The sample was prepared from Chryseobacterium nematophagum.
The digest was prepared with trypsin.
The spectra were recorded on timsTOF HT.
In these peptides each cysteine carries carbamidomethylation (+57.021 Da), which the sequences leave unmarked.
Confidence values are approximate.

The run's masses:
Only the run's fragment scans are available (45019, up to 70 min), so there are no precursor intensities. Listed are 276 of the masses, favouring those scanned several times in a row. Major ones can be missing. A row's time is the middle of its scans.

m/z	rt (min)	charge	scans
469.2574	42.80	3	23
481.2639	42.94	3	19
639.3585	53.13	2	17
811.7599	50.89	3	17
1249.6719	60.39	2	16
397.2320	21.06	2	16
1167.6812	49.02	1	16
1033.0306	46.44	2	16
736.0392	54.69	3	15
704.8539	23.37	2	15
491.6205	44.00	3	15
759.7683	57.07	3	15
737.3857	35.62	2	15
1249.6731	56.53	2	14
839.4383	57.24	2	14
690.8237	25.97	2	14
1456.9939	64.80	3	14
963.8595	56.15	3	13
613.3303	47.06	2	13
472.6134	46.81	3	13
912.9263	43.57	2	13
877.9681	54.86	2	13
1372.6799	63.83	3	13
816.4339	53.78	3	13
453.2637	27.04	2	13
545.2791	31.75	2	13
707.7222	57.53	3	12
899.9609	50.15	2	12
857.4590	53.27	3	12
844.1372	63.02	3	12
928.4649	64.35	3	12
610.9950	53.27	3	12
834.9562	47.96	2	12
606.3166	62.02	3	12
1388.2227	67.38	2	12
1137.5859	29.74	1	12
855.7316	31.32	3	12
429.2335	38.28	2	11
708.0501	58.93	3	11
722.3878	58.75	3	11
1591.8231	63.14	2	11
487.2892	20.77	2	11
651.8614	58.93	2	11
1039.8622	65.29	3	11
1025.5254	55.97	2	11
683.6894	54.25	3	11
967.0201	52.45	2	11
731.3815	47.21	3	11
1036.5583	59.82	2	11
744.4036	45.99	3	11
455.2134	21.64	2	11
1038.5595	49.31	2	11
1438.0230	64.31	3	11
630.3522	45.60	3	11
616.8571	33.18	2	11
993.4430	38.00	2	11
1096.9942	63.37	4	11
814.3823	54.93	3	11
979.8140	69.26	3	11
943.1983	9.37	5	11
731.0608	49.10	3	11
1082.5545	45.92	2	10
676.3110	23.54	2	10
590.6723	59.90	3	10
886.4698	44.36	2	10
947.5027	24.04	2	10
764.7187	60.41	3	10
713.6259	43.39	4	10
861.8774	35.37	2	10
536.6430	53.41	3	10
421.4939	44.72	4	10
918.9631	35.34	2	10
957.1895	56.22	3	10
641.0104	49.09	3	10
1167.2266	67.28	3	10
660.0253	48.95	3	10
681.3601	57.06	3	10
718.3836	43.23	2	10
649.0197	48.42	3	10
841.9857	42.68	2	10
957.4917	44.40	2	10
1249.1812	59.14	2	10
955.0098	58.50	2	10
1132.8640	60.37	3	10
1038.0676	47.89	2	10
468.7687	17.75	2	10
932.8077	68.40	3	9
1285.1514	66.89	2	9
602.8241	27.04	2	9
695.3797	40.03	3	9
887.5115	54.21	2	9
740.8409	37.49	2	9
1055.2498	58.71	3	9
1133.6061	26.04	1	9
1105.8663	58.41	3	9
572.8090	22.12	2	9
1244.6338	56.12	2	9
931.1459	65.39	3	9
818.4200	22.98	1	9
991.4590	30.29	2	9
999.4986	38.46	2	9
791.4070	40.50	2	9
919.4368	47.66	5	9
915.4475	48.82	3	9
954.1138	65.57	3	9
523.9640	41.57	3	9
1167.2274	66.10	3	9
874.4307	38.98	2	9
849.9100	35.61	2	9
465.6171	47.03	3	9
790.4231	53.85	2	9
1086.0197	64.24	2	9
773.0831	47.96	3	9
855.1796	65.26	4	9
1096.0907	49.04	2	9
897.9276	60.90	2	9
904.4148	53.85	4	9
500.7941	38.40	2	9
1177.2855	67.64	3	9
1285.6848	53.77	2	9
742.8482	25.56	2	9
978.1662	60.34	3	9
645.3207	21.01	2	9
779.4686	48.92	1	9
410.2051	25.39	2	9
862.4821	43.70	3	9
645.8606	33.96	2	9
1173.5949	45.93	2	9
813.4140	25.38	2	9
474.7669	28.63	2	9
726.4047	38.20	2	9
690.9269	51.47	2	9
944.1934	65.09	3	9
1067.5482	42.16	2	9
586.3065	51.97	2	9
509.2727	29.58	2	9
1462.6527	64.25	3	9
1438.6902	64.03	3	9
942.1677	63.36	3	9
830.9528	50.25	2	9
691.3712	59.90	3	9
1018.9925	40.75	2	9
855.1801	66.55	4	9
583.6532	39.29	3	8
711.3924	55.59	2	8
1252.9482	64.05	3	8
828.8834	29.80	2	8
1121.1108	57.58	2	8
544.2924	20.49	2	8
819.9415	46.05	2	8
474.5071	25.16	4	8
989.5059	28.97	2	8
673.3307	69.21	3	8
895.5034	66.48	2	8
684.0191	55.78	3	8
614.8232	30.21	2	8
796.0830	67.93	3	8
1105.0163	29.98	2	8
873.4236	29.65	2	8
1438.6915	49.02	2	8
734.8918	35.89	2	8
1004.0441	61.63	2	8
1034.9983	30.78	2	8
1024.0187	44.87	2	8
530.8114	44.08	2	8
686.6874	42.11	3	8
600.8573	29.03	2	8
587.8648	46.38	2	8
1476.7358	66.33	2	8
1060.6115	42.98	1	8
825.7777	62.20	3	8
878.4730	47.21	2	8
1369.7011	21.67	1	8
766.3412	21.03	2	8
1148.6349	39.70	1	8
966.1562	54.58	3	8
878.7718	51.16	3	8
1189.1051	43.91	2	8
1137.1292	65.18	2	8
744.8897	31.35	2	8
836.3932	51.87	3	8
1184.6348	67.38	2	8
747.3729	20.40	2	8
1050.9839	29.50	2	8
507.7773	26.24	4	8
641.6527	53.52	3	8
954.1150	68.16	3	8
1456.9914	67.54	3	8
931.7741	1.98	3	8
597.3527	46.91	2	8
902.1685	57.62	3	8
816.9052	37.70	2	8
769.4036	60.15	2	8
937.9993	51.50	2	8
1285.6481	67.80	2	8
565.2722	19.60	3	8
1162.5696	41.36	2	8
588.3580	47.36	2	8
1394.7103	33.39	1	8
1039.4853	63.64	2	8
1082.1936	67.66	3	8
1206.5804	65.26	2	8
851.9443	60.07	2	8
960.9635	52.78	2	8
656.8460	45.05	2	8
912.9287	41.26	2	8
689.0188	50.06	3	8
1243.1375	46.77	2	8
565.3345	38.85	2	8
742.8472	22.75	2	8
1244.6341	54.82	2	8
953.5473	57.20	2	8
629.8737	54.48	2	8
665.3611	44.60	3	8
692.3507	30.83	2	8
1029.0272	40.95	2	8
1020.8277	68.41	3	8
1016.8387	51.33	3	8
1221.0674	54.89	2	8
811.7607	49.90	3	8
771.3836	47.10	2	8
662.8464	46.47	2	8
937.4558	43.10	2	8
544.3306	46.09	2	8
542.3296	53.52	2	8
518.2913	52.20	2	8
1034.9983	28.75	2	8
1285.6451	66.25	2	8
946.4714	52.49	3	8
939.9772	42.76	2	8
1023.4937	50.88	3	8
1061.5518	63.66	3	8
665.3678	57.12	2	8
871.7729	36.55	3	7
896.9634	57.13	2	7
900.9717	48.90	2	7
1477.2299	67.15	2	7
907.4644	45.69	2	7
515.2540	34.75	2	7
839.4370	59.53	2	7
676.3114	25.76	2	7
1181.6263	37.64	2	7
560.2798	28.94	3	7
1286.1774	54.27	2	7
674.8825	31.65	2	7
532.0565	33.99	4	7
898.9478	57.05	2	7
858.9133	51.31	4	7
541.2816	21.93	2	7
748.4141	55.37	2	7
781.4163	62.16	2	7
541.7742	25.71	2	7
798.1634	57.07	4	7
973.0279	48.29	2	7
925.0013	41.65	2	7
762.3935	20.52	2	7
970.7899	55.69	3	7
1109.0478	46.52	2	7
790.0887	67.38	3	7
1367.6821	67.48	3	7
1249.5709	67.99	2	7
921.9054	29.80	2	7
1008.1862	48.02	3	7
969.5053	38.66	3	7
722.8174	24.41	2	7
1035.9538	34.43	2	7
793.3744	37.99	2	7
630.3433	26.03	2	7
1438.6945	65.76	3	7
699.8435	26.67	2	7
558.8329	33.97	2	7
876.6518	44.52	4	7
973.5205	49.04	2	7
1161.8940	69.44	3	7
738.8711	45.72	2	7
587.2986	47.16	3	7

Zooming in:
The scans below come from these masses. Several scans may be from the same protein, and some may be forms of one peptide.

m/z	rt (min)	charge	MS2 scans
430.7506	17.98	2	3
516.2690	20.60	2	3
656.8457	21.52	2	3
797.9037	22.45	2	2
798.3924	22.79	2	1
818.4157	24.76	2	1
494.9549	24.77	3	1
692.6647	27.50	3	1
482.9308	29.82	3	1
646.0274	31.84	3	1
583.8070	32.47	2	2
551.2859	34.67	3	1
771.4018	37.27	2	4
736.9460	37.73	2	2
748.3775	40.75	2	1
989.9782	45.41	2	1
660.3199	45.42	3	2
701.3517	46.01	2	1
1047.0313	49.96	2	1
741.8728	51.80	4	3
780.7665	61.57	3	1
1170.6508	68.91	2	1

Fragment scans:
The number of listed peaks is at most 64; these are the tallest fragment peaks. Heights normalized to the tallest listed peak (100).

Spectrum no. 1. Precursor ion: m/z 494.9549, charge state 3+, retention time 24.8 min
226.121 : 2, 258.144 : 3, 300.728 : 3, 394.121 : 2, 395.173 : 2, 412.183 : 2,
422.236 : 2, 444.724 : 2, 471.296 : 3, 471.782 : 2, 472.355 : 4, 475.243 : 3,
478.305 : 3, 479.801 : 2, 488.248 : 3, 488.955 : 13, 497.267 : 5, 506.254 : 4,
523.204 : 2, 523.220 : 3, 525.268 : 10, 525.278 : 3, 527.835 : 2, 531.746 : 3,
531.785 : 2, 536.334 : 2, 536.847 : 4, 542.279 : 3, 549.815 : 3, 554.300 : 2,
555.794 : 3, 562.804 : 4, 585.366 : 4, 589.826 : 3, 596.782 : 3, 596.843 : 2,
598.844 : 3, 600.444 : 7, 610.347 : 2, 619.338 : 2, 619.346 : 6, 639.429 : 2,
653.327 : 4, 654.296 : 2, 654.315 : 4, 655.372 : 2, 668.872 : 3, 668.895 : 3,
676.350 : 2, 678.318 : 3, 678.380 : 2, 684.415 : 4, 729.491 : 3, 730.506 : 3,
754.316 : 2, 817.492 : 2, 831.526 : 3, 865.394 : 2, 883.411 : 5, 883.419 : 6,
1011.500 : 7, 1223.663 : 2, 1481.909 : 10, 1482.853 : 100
Call: (-17.03)-QGDKIQTEKLIVK, probability 99%
Protein: T9SS C-terminal target domain-containing protein (D1632_01190, A0A3M7LDK6)
Annotation: {"y4": 472.355, "y5": 600.444, "y5²⁺": 300.728, "y6": 729.491, "y8²⁺": 479.801, "y9²⁺": 536.334, "b4": 412.183, "b5": 525.268, "b6": 653.327, "b8": 883.419, "b9": 1011.500, "b9²⁺": 506.254, "b10²⁺": 562.804, "b11²⁺": 619.346, "b12²⁺": 668.872, "y8-NH3²⁺": 471.296, "y9-NH3²⁺": 527.835, "b8-H2O": 865.394, "b11-H2O²⁺": 610.347, "parent-H2O³⁺": 488.955, "parent": 1482.853}

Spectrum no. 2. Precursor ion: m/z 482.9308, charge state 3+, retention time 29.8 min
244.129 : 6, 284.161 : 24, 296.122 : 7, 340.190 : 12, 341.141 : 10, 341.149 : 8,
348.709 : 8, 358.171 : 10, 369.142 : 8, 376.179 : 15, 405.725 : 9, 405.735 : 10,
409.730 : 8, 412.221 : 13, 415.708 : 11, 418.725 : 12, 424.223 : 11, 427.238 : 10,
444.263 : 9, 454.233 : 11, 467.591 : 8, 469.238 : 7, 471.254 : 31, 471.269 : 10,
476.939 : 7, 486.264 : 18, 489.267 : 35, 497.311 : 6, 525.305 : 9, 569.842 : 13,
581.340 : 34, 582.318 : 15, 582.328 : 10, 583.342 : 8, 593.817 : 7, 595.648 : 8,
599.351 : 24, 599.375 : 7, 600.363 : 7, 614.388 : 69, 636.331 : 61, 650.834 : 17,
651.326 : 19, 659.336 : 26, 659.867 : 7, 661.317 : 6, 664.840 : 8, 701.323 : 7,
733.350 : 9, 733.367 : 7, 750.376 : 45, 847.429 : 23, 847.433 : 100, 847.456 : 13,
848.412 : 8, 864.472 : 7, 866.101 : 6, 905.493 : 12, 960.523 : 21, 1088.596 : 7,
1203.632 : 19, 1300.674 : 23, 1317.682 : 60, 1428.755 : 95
Call: unidentified

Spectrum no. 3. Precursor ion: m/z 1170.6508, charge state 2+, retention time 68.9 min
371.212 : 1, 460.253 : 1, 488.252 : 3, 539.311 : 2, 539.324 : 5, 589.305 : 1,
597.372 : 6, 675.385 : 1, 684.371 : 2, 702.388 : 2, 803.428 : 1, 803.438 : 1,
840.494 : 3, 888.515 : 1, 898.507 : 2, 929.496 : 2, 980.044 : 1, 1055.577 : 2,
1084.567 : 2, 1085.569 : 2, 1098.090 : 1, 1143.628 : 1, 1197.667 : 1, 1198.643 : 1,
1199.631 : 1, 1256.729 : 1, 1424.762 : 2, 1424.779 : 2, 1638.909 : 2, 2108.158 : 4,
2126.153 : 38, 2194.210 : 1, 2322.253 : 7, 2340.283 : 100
Call: TLPAGVYTLNLLEDSGVIISHK, probability 90%
Protein: T9SS C-terminal target domain-containing protein (D1632_17980, A0A3M7L845)
Annotation: {"y5": 597.372, "y8": 840.494, "y10": 1084.567, "y11": 1197.667, "y13": 1424.779, "y15": 1638.909, "y20": 2126.153, "b6": 539.324, "b7": 702.388, "b8": 803.428, "b11": 1143.628, "b12": 1256.729, "b21": 2194.210, "y20-H2O": 2108.158, "b7-H2O": 684.371, "b9-H2O": 898.507, "parent": 2340.283, "internal PAGVY": 488.252}

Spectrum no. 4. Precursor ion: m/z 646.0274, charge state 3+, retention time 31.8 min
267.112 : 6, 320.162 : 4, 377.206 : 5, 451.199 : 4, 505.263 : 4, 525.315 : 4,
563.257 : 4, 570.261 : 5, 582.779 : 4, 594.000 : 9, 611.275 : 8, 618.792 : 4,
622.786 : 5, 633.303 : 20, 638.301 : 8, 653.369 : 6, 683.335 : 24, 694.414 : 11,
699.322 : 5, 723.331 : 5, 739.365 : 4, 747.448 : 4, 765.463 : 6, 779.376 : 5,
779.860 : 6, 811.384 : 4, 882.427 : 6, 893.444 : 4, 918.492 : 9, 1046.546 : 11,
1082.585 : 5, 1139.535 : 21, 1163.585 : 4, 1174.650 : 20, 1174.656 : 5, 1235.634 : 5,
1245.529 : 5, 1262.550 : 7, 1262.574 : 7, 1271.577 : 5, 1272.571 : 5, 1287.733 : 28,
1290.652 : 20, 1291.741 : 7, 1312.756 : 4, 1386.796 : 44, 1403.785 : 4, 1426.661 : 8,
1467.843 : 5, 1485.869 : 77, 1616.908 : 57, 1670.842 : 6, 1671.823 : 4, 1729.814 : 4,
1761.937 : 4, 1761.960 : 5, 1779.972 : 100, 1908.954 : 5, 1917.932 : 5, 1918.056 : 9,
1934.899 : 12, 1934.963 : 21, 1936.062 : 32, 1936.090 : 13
Call: GVYMVVIKQGDKIQTEK, probability 99%
Protein: T9SS C-terminal target domain-containing protein (D1632_01190, A0A3M7LDK6)
Annotation: {"y3": 377.206, "y4": 505.263, "y8": 918.492, "y9": 1046.546, "y10": 1174.650, "y11": 1287.733, "y12": 1386.796, "y13": 1485.869, "y14": 1616.908, "y15": 1779.972, "y15³⁺": 594.000, "b3": 320.162, "b4": 451.199, "y13-H2O": 1467.843, "y15-H2O": 1761.960, "parent": 1936.062}

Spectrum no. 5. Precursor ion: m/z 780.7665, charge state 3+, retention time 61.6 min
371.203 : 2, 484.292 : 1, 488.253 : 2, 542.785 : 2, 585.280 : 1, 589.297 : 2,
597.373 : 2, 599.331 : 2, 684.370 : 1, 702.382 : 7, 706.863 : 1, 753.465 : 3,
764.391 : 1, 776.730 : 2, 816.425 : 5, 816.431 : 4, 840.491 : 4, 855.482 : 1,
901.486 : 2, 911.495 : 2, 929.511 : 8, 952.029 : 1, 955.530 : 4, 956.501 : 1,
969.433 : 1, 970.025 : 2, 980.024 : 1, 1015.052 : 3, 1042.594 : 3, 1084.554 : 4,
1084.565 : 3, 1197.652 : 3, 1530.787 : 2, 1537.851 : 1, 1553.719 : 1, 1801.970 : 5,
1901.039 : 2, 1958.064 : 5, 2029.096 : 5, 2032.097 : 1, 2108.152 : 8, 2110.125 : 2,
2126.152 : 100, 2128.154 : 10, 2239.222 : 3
The same neutral mass as scan 3, in a different charge state, but 7 min earlier. Shared peaks include that scan's b7, y5, y8, y10, y11 and y20.
Call: TLPAGVYTLNLLEDSGVIISHK, probability 99%
Protein: T9SS C-terminal target domain-containing protein (D1632_17980, A0A3M7L845)
Annotation: {"y3": 371.203, "y4": 484.292, "y5": 597.373, "y7": 753.465, "y8": 840.491, "y9": 955.530, "y10": 1084.565, "y10²⁺": 542.785, "y11": 1197.652, "y11²⁺": 599.331, "y14": 1537.851, "y16": 1801.970, "y16²⁺": 901.486, "y17": 1901.039, "y18": 1958.064, "y19": 2029.096, "y19²⁺": 1015.052, "y20": 2126.152, "y21": 2239.222, "b7": 702.382, "y20-H2O": 2108.152, "b7-H2O": 684.370, "internal PAGVY": 488.253, "internal PAGVYT": 589.297}

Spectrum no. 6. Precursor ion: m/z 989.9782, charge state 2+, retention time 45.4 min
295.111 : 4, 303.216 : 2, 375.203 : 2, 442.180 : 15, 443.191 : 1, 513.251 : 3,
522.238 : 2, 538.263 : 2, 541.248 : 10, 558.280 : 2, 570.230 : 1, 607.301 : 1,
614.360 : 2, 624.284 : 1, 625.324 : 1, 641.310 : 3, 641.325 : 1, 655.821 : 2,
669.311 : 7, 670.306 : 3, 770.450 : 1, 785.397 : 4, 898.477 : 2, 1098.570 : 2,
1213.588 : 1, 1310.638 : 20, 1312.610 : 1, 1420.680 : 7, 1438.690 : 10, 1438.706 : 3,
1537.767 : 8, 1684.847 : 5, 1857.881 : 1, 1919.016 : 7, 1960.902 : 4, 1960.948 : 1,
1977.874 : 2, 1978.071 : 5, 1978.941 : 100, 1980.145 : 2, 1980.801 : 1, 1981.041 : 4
Call: MYFVQPDAEIGFYDKR, probability 99%
Protein: Nitrilase family protein (D1632_01385, A0A3M7LEY3)
Annotation: {"y2": 303.216, "y6": 785.397, "y7": 898.477, "y9": 1098.570, "y10": 1213.588, "y10²⁺": 607.301, "y11": 1310.638, "y11²⁺": 655.821, "y12": 1438.690, "y13": 1537.767, "y14": 1684.847, "b2": 295.111, "b3": 442.180, "b4": 541.248, "b5": 669.311, "y12-H2O": 1420.680, "a4": 513.251, "a5": 641.310, "parent": 1978.941, "internal FVQ": 375.203, "internal YFVQ": 538.263}

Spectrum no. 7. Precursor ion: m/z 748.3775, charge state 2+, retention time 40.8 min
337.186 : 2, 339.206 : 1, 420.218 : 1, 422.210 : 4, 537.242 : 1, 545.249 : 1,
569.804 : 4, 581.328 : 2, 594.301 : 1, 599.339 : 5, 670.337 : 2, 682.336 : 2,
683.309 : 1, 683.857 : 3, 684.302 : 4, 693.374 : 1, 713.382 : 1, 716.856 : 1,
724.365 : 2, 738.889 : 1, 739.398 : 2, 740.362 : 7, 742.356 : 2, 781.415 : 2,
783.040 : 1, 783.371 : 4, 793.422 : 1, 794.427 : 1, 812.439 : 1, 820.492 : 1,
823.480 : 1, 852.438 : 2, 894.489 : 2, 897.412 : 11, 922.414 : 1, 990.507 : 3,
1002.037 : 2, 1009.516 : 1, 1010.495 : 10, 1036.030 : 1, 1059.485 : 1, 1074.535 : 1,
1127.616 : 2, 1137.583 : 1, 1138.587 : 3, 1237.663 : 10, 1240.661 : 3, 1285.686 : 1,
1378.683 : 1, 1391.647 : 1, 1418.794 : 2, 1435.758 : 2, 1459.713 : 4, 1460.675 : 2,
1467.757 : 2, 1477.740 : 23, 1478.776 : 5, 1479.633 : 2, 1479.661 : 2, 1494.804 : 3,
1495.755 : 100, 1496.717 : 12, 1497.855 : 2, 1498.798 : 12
Call: EEVKINVFDMSGK, probability 99%
Protein: T9SS C-terminal target domain-containing protein (D1632_01190, A0A3M7LDK6)
Annotation: {"y4": 422.210, "y5": 537.242, "y6": 684.302, "y7": 783.371, "y8": 897.412, "y9": 1010.495, "y10": 1138.587, "y10²⁺": 569.804, "y11": 1237.663, "y12²⁺": 683.857, "b5": 599.339, "b6": 713.382, "b7": 812.439, "b9": 1074.535, "b5-H2O": 581.328, "b7-H2O": 794.427, "b10-H2O²⁺": 594.301}

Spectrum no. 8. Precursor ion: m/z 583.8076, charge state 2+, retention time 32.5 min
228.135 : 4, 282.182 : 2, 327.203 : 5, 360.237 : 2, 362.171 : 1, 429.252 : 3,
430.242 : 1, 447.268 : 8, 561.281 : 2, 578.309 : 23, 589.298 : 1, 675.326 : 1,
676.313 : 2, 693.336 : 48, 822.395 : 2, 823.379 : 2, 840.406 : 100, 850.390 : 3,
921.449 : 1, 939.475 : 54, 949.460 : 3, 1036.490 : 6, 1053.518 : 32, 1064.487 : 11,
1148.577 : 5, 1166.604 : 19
Call: INVFDMSGKR, probability 99%
Protein: T9SS C-terminal target domain-containing protein (D1632_01190, A0A3M7LDK6)
Annotation: {"y3": 360.237, "y4": 447.268, "y5": 578.309, "y6": 693.336, "y7": 840.406, "y8": 939.475, "y9": 1053.518, "b2": 228.135, "b3": 327.203, "b5": 589.298, "y4-NH3": 430.242, "y5-NH3": 561.281, "y6-H2O": 675.326, "y6-NH3": 676.313, "y7-H2O": 822.395, "y7-NH3": 823.379, "y9-NH3": 1036.490, "parent": 1166.604, "internal VFD": 362.171}

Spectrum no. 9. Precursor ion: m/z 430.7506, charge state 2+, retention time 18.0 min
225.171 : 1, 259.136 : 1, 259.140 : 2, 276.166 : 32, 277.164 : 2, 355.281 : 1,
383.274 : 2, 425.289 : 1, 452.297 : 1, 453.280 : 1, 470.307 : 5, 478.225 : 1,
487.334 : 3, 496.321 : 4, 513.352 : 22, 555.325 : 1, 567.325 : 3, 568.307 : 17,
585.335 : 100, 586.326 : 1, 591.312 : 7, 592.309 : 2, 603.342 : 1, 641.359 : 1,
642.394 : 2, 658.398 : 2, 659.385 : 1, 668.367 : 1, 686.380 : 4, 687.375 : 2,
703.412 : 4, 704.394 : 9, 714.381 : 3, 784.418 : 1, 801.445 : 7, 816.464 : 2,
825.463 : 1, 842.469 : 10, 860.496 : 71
Call: RILSDTR, probability 99%
Protein: T9SS C-terminal target domain-containing protein (D1632_01190, A0A3M7LDK6)
Annotation: {"y2": 276.166, "y4": 478.225, "y5": 591.312, "y6": 704.394, "b3": 383.274, "b4": 470.307, "b5": 585.335, "b6": 686.380, "y2-NH3": 259.140, "b4-H2O": 452.297, "b4-NH3": 453.280, "b5-H2O": 567.325, "b5-NH3": 568.307, "b6-H2O": 668.367, "a3": 355.281, "parent": 860.496}

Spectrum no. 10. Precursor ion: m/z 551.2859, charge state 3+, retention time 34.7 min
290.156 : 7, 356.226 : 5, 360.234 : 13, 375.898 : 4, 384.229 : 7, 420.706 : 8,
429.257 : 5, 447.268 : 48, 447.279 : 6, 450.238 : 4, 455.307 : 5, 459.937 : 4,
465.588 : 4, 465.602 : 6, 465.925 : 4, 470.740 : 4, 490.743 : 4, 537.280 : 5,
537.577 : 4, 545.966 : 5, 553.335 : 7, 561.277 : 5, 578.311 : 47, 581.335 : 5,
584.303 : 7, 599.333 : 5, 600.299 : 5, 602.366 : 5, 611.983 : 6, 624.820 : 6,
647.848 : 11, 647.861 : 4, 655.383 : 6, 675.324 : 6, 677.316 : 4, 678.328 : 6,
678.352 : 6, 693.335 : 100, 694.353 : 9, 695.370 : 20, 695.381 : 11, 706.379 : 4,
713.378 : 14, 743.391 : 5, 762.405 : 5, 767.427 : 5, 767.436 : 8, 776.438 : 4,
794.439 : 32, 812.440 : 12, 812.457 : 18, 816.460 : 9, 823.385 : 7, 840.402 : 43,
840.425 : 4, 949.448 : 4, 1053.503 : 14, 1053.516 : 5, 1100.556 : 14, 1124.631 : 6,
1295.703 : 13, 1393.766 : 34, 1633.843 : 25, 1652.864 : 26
Relative to scan 7, this peptide measures about 156.10 Da heavier. Recurring here: that scan's b5, b6 and b7. Shifted by that mass, divided by the ion's charge: that scan's y4 to 578.311 (y5 here), y5 to 693.335 (y6 here), y6 to 840.402 (y7 here), y8 to 1053.516 (y9 here), y10²⁺ to 647.848 (y11²⁺ here).
Call: EEVKINVFDMSGKR, probability 99%
Protein: T9SS C-terminal target domain-containing protein (D1632_01190, A0A3M7LDK6)
Annotation: {"y3": 360.234, "y4": 447.268, "y5": 578.311, "y6": 693.335, "y7": 840.402, "y7²⁺": 420.706, "y9": 1053.516, "y11²⁺": 647.848, "y12": 1393.766, "b5": 599.333, "b6": 713.378, "b7": 812.457, "b12²⁺": 675.324, "y4-H2O": 429.257, "y5-NH3": 561.277, "y7-NH3": 823.385, "b5-H2O": 581.335, "b6-H2O": 695.370, "b7-H2O": 794.439}

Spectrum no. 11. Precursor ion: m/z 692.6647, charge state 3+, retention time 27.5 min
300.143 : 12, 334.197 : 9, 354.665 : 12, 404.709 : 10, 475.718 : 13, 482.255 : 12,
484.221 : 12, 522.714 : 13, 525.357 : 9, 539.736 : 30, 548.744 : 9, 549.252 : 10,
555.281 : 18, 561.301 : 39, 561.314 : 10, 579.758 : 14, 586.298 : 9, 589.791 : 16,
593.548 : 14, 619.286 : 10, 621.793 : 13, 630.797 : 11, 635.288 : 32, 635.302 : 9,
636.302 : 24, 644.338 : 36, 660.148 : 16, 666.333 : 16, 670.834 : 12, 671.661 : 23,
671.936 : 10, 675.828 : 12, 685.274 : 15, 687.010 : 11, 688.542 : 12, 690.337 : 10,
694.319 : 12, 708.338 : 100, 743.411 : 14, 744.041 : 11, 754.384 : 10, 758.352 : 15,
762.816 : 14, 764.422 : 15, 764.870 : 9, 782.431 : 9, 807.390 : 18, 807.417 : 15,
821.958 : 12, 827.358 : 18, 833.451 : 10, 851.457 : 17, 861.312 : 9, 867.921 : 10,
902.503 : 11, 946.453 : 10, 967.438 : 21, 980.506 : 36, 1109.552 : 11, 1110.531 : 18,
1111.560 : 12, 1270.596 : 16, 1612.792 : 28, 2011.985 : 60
Call: SPNIFFSSVMAADDAFLDK picked at isotope +1, probability 50% or SSSRYGQHGSGSRQSSGHGR picked at isotope +1, probability 15%
Different peptides fit this precursor.
Protein: Aldehyde dehydrogenase (D1631_07805, A0A3M7TFH1), if the peptide is right
Annotation, assuming the first: {"y10²⁺": 548.744, "b10": 1110.531, "y6-H2O": 690.337}

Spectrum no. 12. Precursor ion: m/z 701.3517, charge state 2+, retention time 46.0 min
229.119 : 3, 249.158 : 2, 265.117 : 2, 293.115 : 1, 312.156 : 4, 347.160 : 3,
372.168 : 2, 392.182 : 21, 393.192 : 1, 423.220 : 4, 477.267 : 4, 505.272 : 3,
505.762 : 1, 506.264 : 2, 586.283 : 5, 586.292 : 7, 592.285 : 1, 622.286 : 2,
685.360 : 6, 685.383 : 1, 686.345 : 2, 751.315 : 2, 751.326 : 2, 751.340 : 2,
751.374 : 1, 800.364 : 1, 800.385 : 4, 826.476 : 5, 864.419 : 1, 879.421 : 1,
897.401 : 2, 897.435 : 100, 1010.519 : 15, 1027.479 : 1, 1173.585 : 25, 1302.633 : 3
Call: VEYLPDVYFEK, probability 99%
Protein: T9SS C-terminal target domain-containing protein (D1632_01190, A0A3M7LDK6)
Annotation: {"y3": 423.220, "y4": 586.283, "y5": 685.360, "y6": 800.385, "y7": 897.435, "y8": 1010.519, "y8²⁺": 505.762, "y9": 1173.585, "y10": 1302.633, "b2": 229.119, "b3": 392.182, "b4": 505.272, "y7-H2O": 879.421, "a4": 477.267, "internal EY-CO": 265.117, "internal EY": 293.115, "internal PDV": 312.156, "internal PDVYF": 622.286, "internal PDVYFE": 751.326}

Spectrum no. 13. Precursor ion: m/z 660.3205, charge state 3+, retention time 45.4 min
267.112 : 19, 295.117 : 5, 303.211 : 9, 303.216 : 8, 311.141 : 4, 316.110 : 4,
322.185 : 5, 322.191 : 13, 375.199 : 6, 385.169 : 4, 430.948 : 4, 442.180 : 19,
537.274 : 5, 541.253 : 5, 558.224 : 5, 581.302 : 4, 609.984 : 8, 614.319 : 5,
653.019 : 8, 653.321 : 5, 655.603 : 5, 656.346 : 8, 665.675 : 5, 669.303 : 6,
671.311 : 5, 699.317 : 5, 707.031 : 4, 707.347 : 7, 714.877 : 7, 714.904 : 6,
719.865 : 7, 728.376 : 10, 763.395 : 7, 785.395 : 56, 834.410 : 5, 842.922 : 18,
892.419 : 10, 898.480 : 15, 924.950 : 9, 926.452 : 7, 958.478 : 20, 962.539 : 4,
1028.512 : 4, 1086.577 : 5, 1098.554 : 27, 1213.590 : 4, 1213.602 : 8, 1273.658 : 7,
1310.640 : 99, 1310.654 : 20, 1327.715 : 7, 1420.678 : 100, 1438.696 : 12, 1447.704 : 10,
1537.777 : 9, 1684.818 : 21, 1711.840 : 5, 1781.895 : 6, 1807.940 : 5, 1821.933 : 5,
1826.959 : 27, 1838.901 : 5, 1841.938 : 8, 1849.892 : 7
The same neutral mass as scan 6, at another charge and at about the same time. The peaks in common include scan 6's y6, y7, y9, y10, y11, y12, y13 and y14.
Call: MYFVQPDAEIGFYDKR, probability 99%
Protein: Nitrilase family protein (D1632_01385, A0A3M7LEY3)
Annotation: {"y2": 303.216, "y4": 581.302, "y5": 728.376, "y6": 785.395, "y7": 898.480, "y9": 1098.554, "y10": 1213.590, "y11": 1310.640, "y12": 1438.696, "y12²⁺": 719.865, "y13": 1537.777, "y14": 1684.818, "y14²⁺": 842.922, "b3": 442.180, "b4": 541.253, "b5": 669.303, "y12-H2O": 1420.678, "y14-NH3²⁺": 834.410, "a2": 267.112, "internal YF": 311.141}

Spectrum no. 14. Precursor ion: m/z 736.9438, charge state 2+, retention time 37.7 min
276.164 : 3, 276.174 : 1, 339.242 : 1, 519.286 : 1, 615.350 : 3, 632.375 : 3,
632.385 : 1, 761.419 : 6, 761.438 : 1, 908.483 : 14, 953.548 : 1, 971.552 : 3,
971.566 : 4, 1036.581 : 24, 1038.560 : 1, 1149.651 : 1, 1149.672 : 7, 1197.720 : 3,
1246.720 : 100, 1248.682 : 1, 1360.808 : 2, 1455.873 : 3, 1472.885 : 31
Call: LIPIKFELKDTR, probability 99%
Protein: T9SS C-terminal target domain-containing protein (D1632_17980, A0A3M7L845)
Annotation: {"y2": 276.164, "y4": 519.286, "y5": 632.375, "y6": 761.419, "y7": 908.483, "y8": 1036.581, "y9": 1149.672, "y10": 1246.720, "b10": 1197.720, "y5-NH3": 615.350, "parent": 1472.885, "internal PIK": 339.242}

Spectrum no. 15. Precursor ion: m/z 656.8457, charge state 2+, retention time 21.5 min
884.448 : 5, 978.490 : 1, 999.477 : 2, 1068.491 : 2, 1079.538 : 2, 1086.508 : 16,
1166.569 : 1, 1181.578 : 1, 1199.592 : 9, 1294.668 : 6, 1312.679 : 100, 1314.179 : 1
Call: ILSDTREYTSK, probability 99%
Protein: T9SS C-terminal target domain-containing protein (D1632_01190, A0A3M7LDK6)
Annotation: {"y7": 884.448, "y8": 999.477, "y9": 1086.508, "y10": 1199.592, "b8": 978.490, "b9": 1079.538, "b10": 1166.569, "y9-H2O": 1068.491, "y10-H2O": 1181.578, "parent": 1312.679}

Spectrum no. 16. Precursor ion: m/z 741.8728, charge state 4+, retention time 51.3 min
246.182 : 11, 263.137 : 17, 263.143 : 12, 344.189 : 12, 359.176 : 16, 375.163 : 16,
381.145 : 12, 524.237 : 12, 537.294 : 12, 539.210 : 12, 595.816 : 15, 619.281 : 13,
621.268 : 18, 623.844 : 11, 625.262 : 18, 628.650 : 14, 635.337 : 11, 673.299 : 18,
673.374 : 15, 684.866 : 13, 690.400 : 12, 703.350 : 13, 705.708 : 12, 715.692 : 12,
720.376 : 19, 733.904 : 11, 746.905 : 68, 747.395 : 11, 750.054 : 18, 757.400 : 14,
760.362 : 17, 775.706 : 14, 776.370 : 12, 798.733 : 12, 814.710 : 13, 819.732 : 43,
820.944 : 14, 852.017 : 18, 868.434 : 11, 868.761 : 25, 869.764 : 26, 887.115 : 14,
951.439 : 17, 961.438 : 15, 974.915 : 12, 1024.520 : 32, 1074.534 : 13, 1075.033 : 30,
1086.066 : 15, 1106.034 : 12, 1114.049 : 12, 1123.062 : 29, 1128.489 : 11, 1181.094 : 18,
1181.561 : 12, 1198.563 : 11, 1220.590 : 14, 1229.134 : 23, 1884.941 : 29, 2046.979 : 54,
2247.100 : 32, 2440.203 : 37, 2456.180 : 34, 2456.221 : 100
Call: YVVFPNPTYDEFFVGNIDKSKEEVK, probability 90%
Protein: T9SS C-terminal target domain-containing protein (D1632_01190, A0A3M7LDK6)
Annotation: {"y2": 246.182, "y11²⁺": 623.844, "y12²⁺": 673.374, "y13²⁺": 746.905, "y16³⁺": 628.650, "y17": 2046.979, "y18²⁺": 1074.534, "y19²⁺": 1123.062, "y21": 2456.180, "y22³⁺": 868.434, "b2": 263.137, "b6": 720.376, "y19-H2O²⁺": 1114.049, "b6-NH3": 703.350, "internal FPN": 359.176, "y22³⁺ 13C": 868.761, "y18²⁺ 13C": 1075.033}

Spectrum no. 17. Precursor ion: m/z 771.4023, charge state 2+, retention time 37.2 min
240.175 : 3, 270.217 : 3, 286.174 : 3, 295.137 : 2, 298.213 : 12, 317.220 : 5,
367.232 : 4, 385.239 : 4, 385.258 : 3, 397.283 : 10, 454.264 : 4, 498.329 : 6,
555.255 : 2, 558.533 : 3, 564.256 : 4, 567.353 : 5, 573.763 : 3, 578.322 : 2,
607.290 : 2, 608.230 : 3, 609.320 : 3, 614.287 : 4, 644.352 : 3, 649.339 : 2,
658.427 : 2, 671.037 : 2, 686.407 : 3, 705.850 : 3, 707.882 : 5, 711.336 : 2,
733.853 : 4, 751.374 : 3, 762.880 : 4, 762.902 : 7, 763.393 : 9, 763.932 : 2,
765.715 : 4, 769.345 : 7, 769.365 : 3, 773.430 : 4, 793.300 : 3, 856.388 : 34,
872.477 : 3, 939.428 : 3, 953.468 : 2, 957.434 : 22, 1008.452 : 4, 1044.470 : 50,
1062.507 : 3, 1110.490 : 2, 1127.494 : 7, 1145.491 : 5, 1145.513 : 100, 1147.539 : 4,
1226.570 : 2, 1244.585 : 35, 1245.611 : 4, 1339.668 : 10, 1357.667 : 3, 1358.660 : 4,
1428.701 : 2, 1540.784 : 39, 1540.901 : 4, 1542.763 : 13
Call: IAIVTSTSCEYGLK, probability 99%
Protein: T9SS C-terminal target domain-containing protein (D1632_01190, A0A3M7LDK6)
Annotation: {"y3": 317.220, "y5": 609.320, "y6": 769.345, "y7": 856.388, "y8": 957.434, "y9": 1044.470, "y10": 1145.513, "y11": 1244.585, "y12": 1357.667, "y13": 1428.701, "b3": 298.213, "b4": 397.283, "b5": 498.329, "b7": 686.407, "b8": 773.430, "b10": 1062.507, "y8-H2O": 939.428, "y10-H2O": 1127.494, "y10-H2O²⁺": 564.256, "y11-H2O": 1226.570, "y11-NH3²⁺": 614.287, "y12-H2O": 1339.668, "y13-H2O²⁺": 705.850, "b6-H2O": 567.353, "a3": 270.217, "parent-NH3²⁺": 762.880, "y12 13C": 1358.660}

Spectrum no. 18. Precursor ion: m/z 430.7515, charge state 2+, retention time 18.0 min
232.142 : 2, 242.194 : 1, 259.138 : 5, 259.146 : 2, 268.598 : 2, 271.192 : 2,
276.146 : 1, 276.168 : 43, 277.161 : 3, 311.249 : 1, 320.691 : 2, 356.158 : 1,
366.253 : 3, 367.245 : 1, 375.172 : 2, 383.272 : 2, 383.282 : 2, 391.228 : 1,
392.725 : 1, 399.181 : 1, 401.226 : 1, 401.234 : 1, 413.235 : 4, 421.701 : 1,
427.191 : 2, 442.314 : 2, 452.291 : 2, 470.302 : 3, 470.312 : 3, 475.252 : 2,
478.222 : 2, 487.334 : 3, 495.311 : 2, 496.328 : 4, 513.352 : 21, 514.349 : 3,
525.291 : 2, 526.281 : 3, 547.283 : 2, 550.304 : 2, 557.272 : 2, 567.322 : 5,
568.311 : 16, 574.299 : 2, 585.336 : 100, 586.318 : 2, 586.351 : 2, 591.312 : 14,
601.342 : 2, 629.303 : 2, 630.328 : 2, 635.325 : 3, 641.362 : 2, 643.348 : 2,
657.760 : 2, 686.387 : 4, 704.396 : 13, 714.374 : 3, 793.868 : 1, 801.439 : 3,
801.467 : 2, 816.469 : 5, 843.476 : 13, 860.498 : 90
Same precursor as scan 9 and at about the same time. The peaks in common include scan 9's b3, b4, b5, b6, y2, y4, y5 and y6.
Call: RILSDTR, probability 99%
Protein: T9SS C-terminal target domain-containing protein (D1632_01190, A0A3M7LDK6)
Annotation: {"y2": 276.168, "y4": 478.222, "y5": 591.312, "y6": 704.396, "b3": 383.272, "b4": 470.312, "b5": 585.336, "b6": 686.387, "y2-NH3": 259.138, "b3-NH3": 366.253, "b5-H2O": 567.322, "b5-NH3": 568.311, "a2": 242.194, "a4": 442.314, "parent": 860.498}

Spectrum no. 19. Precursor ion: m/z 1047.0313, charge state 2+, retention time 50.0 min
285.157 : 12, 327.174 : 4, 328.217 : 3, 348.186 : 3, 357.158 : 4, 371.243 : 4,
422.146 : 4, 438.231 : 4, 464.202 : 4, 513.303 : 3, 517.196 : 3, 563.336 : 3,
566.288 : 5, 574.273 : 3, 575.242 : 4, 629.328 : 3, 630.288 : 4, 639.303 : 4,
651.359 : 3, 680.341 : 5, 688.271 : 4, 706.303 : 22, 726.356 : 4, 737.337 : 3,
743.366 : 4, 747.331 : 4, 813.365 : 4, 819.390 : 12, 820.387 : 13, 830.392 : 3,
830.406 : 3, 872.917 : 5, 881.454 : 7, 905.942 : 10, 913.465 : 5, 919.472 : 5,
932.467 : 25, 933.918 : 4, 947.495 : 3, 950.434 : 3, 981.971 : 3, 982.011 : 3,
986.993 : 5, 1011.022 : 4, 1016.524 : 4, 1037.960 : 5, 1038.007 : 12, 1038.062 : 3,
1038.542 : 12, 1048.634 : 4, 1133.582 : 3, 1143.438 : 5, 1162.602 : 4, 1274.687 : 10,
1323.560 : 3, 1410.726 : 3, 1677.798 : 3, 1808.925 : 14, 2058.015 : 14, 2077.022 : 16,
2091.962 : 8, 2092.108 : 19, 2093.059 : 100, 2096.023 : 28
Call: NGLLGSSNSAFIILNEDNSK, probability 90%
Protein: T9SS C-terminal target domain-containing protein (D1632_01190, A0A3M7LDK6)
Annotation: {"y3": 348.186, "y6": 706.303, "y7": 819.390, "y8": 932.467, "y17": 1808.925, "b3": 285.157, "b7": 629.328, "b8": 743.366, "b9": 830.406, "b13": 1274.687, "y16-H2O": 1677.798, "b5-NH3": 438.231, "b8-NH3": 726.356, "b9-NH3": 813.365, "parent-H2O²⁺": 1038.007, "parent": 2093.059, "y7 13C": 820.387}

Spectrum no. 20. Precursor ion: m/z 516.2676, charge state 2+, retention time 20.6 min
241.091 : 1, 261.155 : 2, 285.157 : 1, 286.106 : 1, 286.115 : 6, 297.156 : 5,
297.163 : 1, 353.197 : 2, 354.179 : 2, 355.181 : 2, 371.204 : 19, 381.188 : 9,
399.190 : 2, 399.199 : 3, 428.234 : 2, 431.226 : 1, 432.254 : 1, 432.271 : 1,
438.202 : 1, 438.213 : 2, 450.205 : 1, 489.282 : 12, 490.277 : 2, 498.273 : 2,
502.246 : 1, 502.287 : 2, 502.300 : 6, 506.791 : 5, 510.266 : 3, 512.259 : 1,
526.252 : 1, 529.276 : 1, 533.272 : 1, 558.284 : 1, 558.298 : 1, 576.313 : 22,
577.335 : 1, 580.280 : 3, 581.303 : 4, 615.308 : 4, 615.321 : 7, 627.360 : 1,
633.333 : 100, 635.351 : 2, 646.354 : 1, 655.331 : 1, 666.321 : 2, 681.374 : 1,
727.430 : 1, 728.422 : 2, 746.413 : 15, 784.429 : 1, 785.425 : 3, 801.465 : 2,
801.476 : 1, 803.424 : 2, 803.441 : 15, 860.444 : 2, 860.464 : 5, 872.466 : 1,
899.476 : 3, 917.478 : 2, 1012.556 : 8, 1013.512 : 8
Call: no peptide assigned

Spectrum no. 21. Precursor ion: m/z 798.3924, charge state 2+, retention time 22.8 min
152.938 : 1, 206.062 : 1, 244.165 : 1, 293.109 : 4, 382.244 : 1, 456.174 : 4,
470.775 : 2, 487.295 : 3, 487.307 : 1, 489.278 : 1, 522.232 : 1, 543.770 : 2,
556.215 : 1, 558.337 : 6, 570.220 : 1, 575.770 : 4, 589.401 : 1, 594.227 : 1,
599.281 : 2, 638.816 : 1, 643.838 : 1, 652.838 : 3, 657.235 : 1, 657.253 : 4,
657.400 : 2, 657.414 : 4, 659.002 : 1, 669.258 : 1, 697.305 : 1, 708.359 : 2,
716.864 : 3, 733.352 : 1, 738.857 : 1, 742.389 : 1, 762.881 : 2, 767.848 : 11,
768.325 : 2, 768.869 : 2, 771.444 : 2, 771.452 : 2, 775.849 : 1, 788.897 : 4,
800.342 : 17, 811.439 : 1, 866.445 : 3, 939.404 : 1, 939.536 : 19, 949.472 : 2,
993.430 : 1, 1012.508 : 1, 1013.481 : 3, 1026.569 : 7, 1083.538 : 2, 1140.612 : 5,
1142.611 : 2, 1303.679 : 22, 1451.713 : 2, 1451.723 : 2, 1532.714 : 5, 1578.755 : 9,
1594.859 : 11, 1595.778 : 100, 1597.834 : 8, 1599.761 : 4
Call: YQ(+0.98)YNSPANVASRPK, probability 99%
Protein: T9SS C-terminal target domain-containing protein (D1632_01190, A0A3M7LDK6)
Annotation: {"y2": 244.165, "y4": 487.295, "y5": 558.337, "y6": 657.400, "y7": 771.444, "y9": 939.536, "y10": 1026.569, "y11": 1140.612, "y12": 1303.679, "y13²⁺": 716.864, "b2": 293.109, "b3": 456.174, "b4": 570.220, "b5": 657.253, "y12-NH3²⁺": 643.838, "y13-NH3²⁺": 708.359, "parent": 1595.778}

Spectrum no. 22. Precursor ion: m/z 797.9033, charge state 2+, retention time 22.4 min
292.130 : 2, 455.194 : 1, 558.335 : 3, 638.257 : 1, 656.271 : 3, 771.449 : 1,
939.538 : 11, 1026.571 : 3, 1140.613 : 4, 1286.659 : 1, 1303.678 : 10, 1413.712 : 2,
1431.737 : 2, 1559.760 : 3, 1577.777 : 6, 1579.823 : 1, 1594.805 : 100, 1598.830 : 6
Compared with scan 21, the neutral mass is about 0.98 Da lighter. The peaks in common include scan 21's y5, y7, y9, y10, y11 and y12. Moved by the same mass: that scan's b2 to 292.130, b3 to 455.194, b5 to 656.271.
Call: YQYNSPANVASRPK, probability 99%
Protein: T9SS C-terminal target domain-containing protein (D1632_01190, A0A3M7LDK6)
Annotation: {"y5": 558.335, "y7": 771.449, "y9": 939.538, "y10": 1026.571, "y11": 1140.613, "y12": 1303.678, "y13": 1431.737, "b2": 292.130, "b3": 455.194, "b5": 656.271, "y12-NH3": 1286.659, "b5-H2O": 638.257, "parent": 1594.805}

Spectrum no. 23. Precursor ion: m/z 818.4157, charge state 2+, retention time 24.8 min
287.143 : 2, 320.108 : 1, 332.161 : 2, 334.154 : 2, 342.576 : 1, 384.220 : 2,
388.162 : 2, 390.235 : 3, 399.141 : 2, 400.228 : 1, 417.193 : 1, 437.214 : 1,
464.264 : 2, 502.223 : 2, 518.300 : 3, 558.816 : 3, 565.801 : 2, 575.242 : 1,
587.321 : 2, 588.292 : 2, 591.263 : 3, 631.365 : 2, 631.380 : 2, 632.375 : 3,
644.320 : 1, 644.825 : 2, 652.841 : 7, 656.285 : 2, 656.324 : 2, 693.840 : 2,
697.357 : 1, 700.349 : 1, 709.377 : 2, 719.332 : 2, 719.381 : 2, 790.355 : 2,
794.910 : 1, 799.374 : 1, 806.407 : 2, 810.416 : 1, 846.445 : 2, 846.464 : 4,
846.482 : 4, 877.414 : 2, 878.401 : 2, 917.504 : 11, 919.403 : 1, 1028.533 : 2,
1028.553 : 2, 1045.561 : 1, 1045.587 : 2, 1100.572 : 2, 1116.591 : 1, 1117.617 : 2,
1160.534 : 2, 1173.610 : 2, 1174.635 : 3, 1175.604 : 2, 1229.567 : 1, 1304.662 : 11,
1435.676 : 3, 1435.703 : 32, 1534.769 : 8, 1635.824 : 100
Call: TVMMGAQASQIQKDK, probability 99%
Protein: Aldehyde dehydrogenase (D1631_07805, A0A3M7TFH1)
Annotation: {"y3": 390.235, "y4": 518.300, "y5": 631.380, "y7": 846.464, "y8": 917.504, "y9": 1045.561, "y10": 1116.591, "y11": 1173.610, "y11²⁺": 587.321, "y12": 1304.662, "y12²⁺": 652.841, "y13": 1435.703, "y14": 1534.769, "b3": 332.161, "b6": 591.263, "b7": 719.332, "b8": 790.355, "y9-NH3": 1028.533, "y12-NH3²⁺": 644.320, "b5-H2O": 502.223, "b12-NH3": 1229.567, "parent": 1635.824, "internal MMG": 320.108, "internal MGAQ": 388.162, "y12-NH3²⁺ 13C": 644.825}

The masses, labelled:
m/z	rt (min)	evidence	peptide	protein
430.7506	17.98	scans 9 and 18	RILSDTR	T9SS C-terminal target domain-containing protein (A0A3M7LDK6)
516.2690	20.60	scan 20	unknown	-
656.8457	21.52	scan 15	ILSDTREYTSK	T9SS C-terminal target domain-containing protein (A0A3M7LDK6)
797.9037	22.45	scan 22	YQYNSPANVASRPK	T9SS C-terminal target domain-containing protein (A0A3M7LDK6)
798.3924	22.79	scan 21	YQ(+0.98)YNSPANVASRPK	T9SS C-terminal target domain-containing protein (A0A3M7LDK6)
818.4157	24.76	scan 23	TVMMGAQASQIQKDK	Aldehyde dehydrogenase (A0A3M7TFH1)
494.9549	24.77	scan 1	(-17.03)-QGDKIQTEKLIVK	T9SS C-terminal target domain-containing protein (A0A3M7LDK6)
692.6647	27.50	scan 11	SPNIFFSSVMAADDAFLDK picked at isotope +1 (only a guess)	Aldehyde dehydrogenase (A0A3M7TFH1), if the peptide is right
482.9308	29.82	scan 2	unknown	-
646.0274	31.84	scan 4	GVYMVVIKQGDKIQTEK	T9SS C-terminal target domain-containing protein (A0A3M7LDK6)
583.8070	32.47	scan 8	INVFDMSGKR	T9SS C-terminal target domain-containing protein (A0A3M7LDK6)
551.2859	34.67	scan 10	EEVKINVFDMSGKR	T9SS C-terminal target domain-containing protein (A0A3M7LDK6)
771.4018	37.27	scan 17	IAIVTSTSCEYGLK	T9SS C-terminal target domain-containing protein (A0A3M7LDK6)
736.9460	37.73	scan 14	LIPIKFELKDTR	T9SS C-terminal target domain-containing protein (A0A3M7L845)
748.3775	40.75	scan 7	EEVKINVFDMSGK	T9SS C-terminal target domain-containing protein (A0A3M7LDK6)
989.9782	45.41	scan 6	MYFVQPDAEIGFYDKR	Nitrilase family protein (A0A3M7LEY3)
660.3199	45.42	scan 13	MYFVQPDAEIGFYDKR	Nitrilase family protein (A0A3M7LEY3)
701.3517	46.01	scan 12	VEYLPDVYFEK	T9SS C-terminal target domain-containing protein (A0A3M7LDK6)
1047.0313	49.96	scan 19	NGLLGSSNSAFIILNEDNSK	T9SS C-terminal target domain-containing protein (A0A3M7LDK6)
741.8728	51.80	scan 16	YVVFPNPTYDEFFVGNIDKSKEEVK	T9SS C-terminal target domain-containing protein (A0A3M7LDK6)
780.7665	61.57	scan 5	TLPAGVYTLNLLEDSGVIISHK	T9SS C-terminal target domain-containing protein (A0A3M7L845)
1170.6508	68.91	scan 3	TLPAGVYTLNLLEDSGVIISHK	T9SS C-terminal target domain-containing protein (A0A3M7L845)

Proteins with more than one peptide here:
- Scans 1, 4, 7, 8, 9, 10, 12, 15, 16, 17, 18, 19, 21 and 22: 12 peptides of T9SS C-terminal target domain-containing protein (D1632_01190, A0A3M7LDK6). These scans cover residues 37-56, 128-138, 406-419, 462-475, 779-824 and 835-855 of its 855 residues.
- Scans 3, 5 and 14: 2 peptides of T9SS C-terminal target domain-containing protein (D1632_17980, A0A3M7L845). These scans cover residues 411-422 and 430-451 of its 457 residues.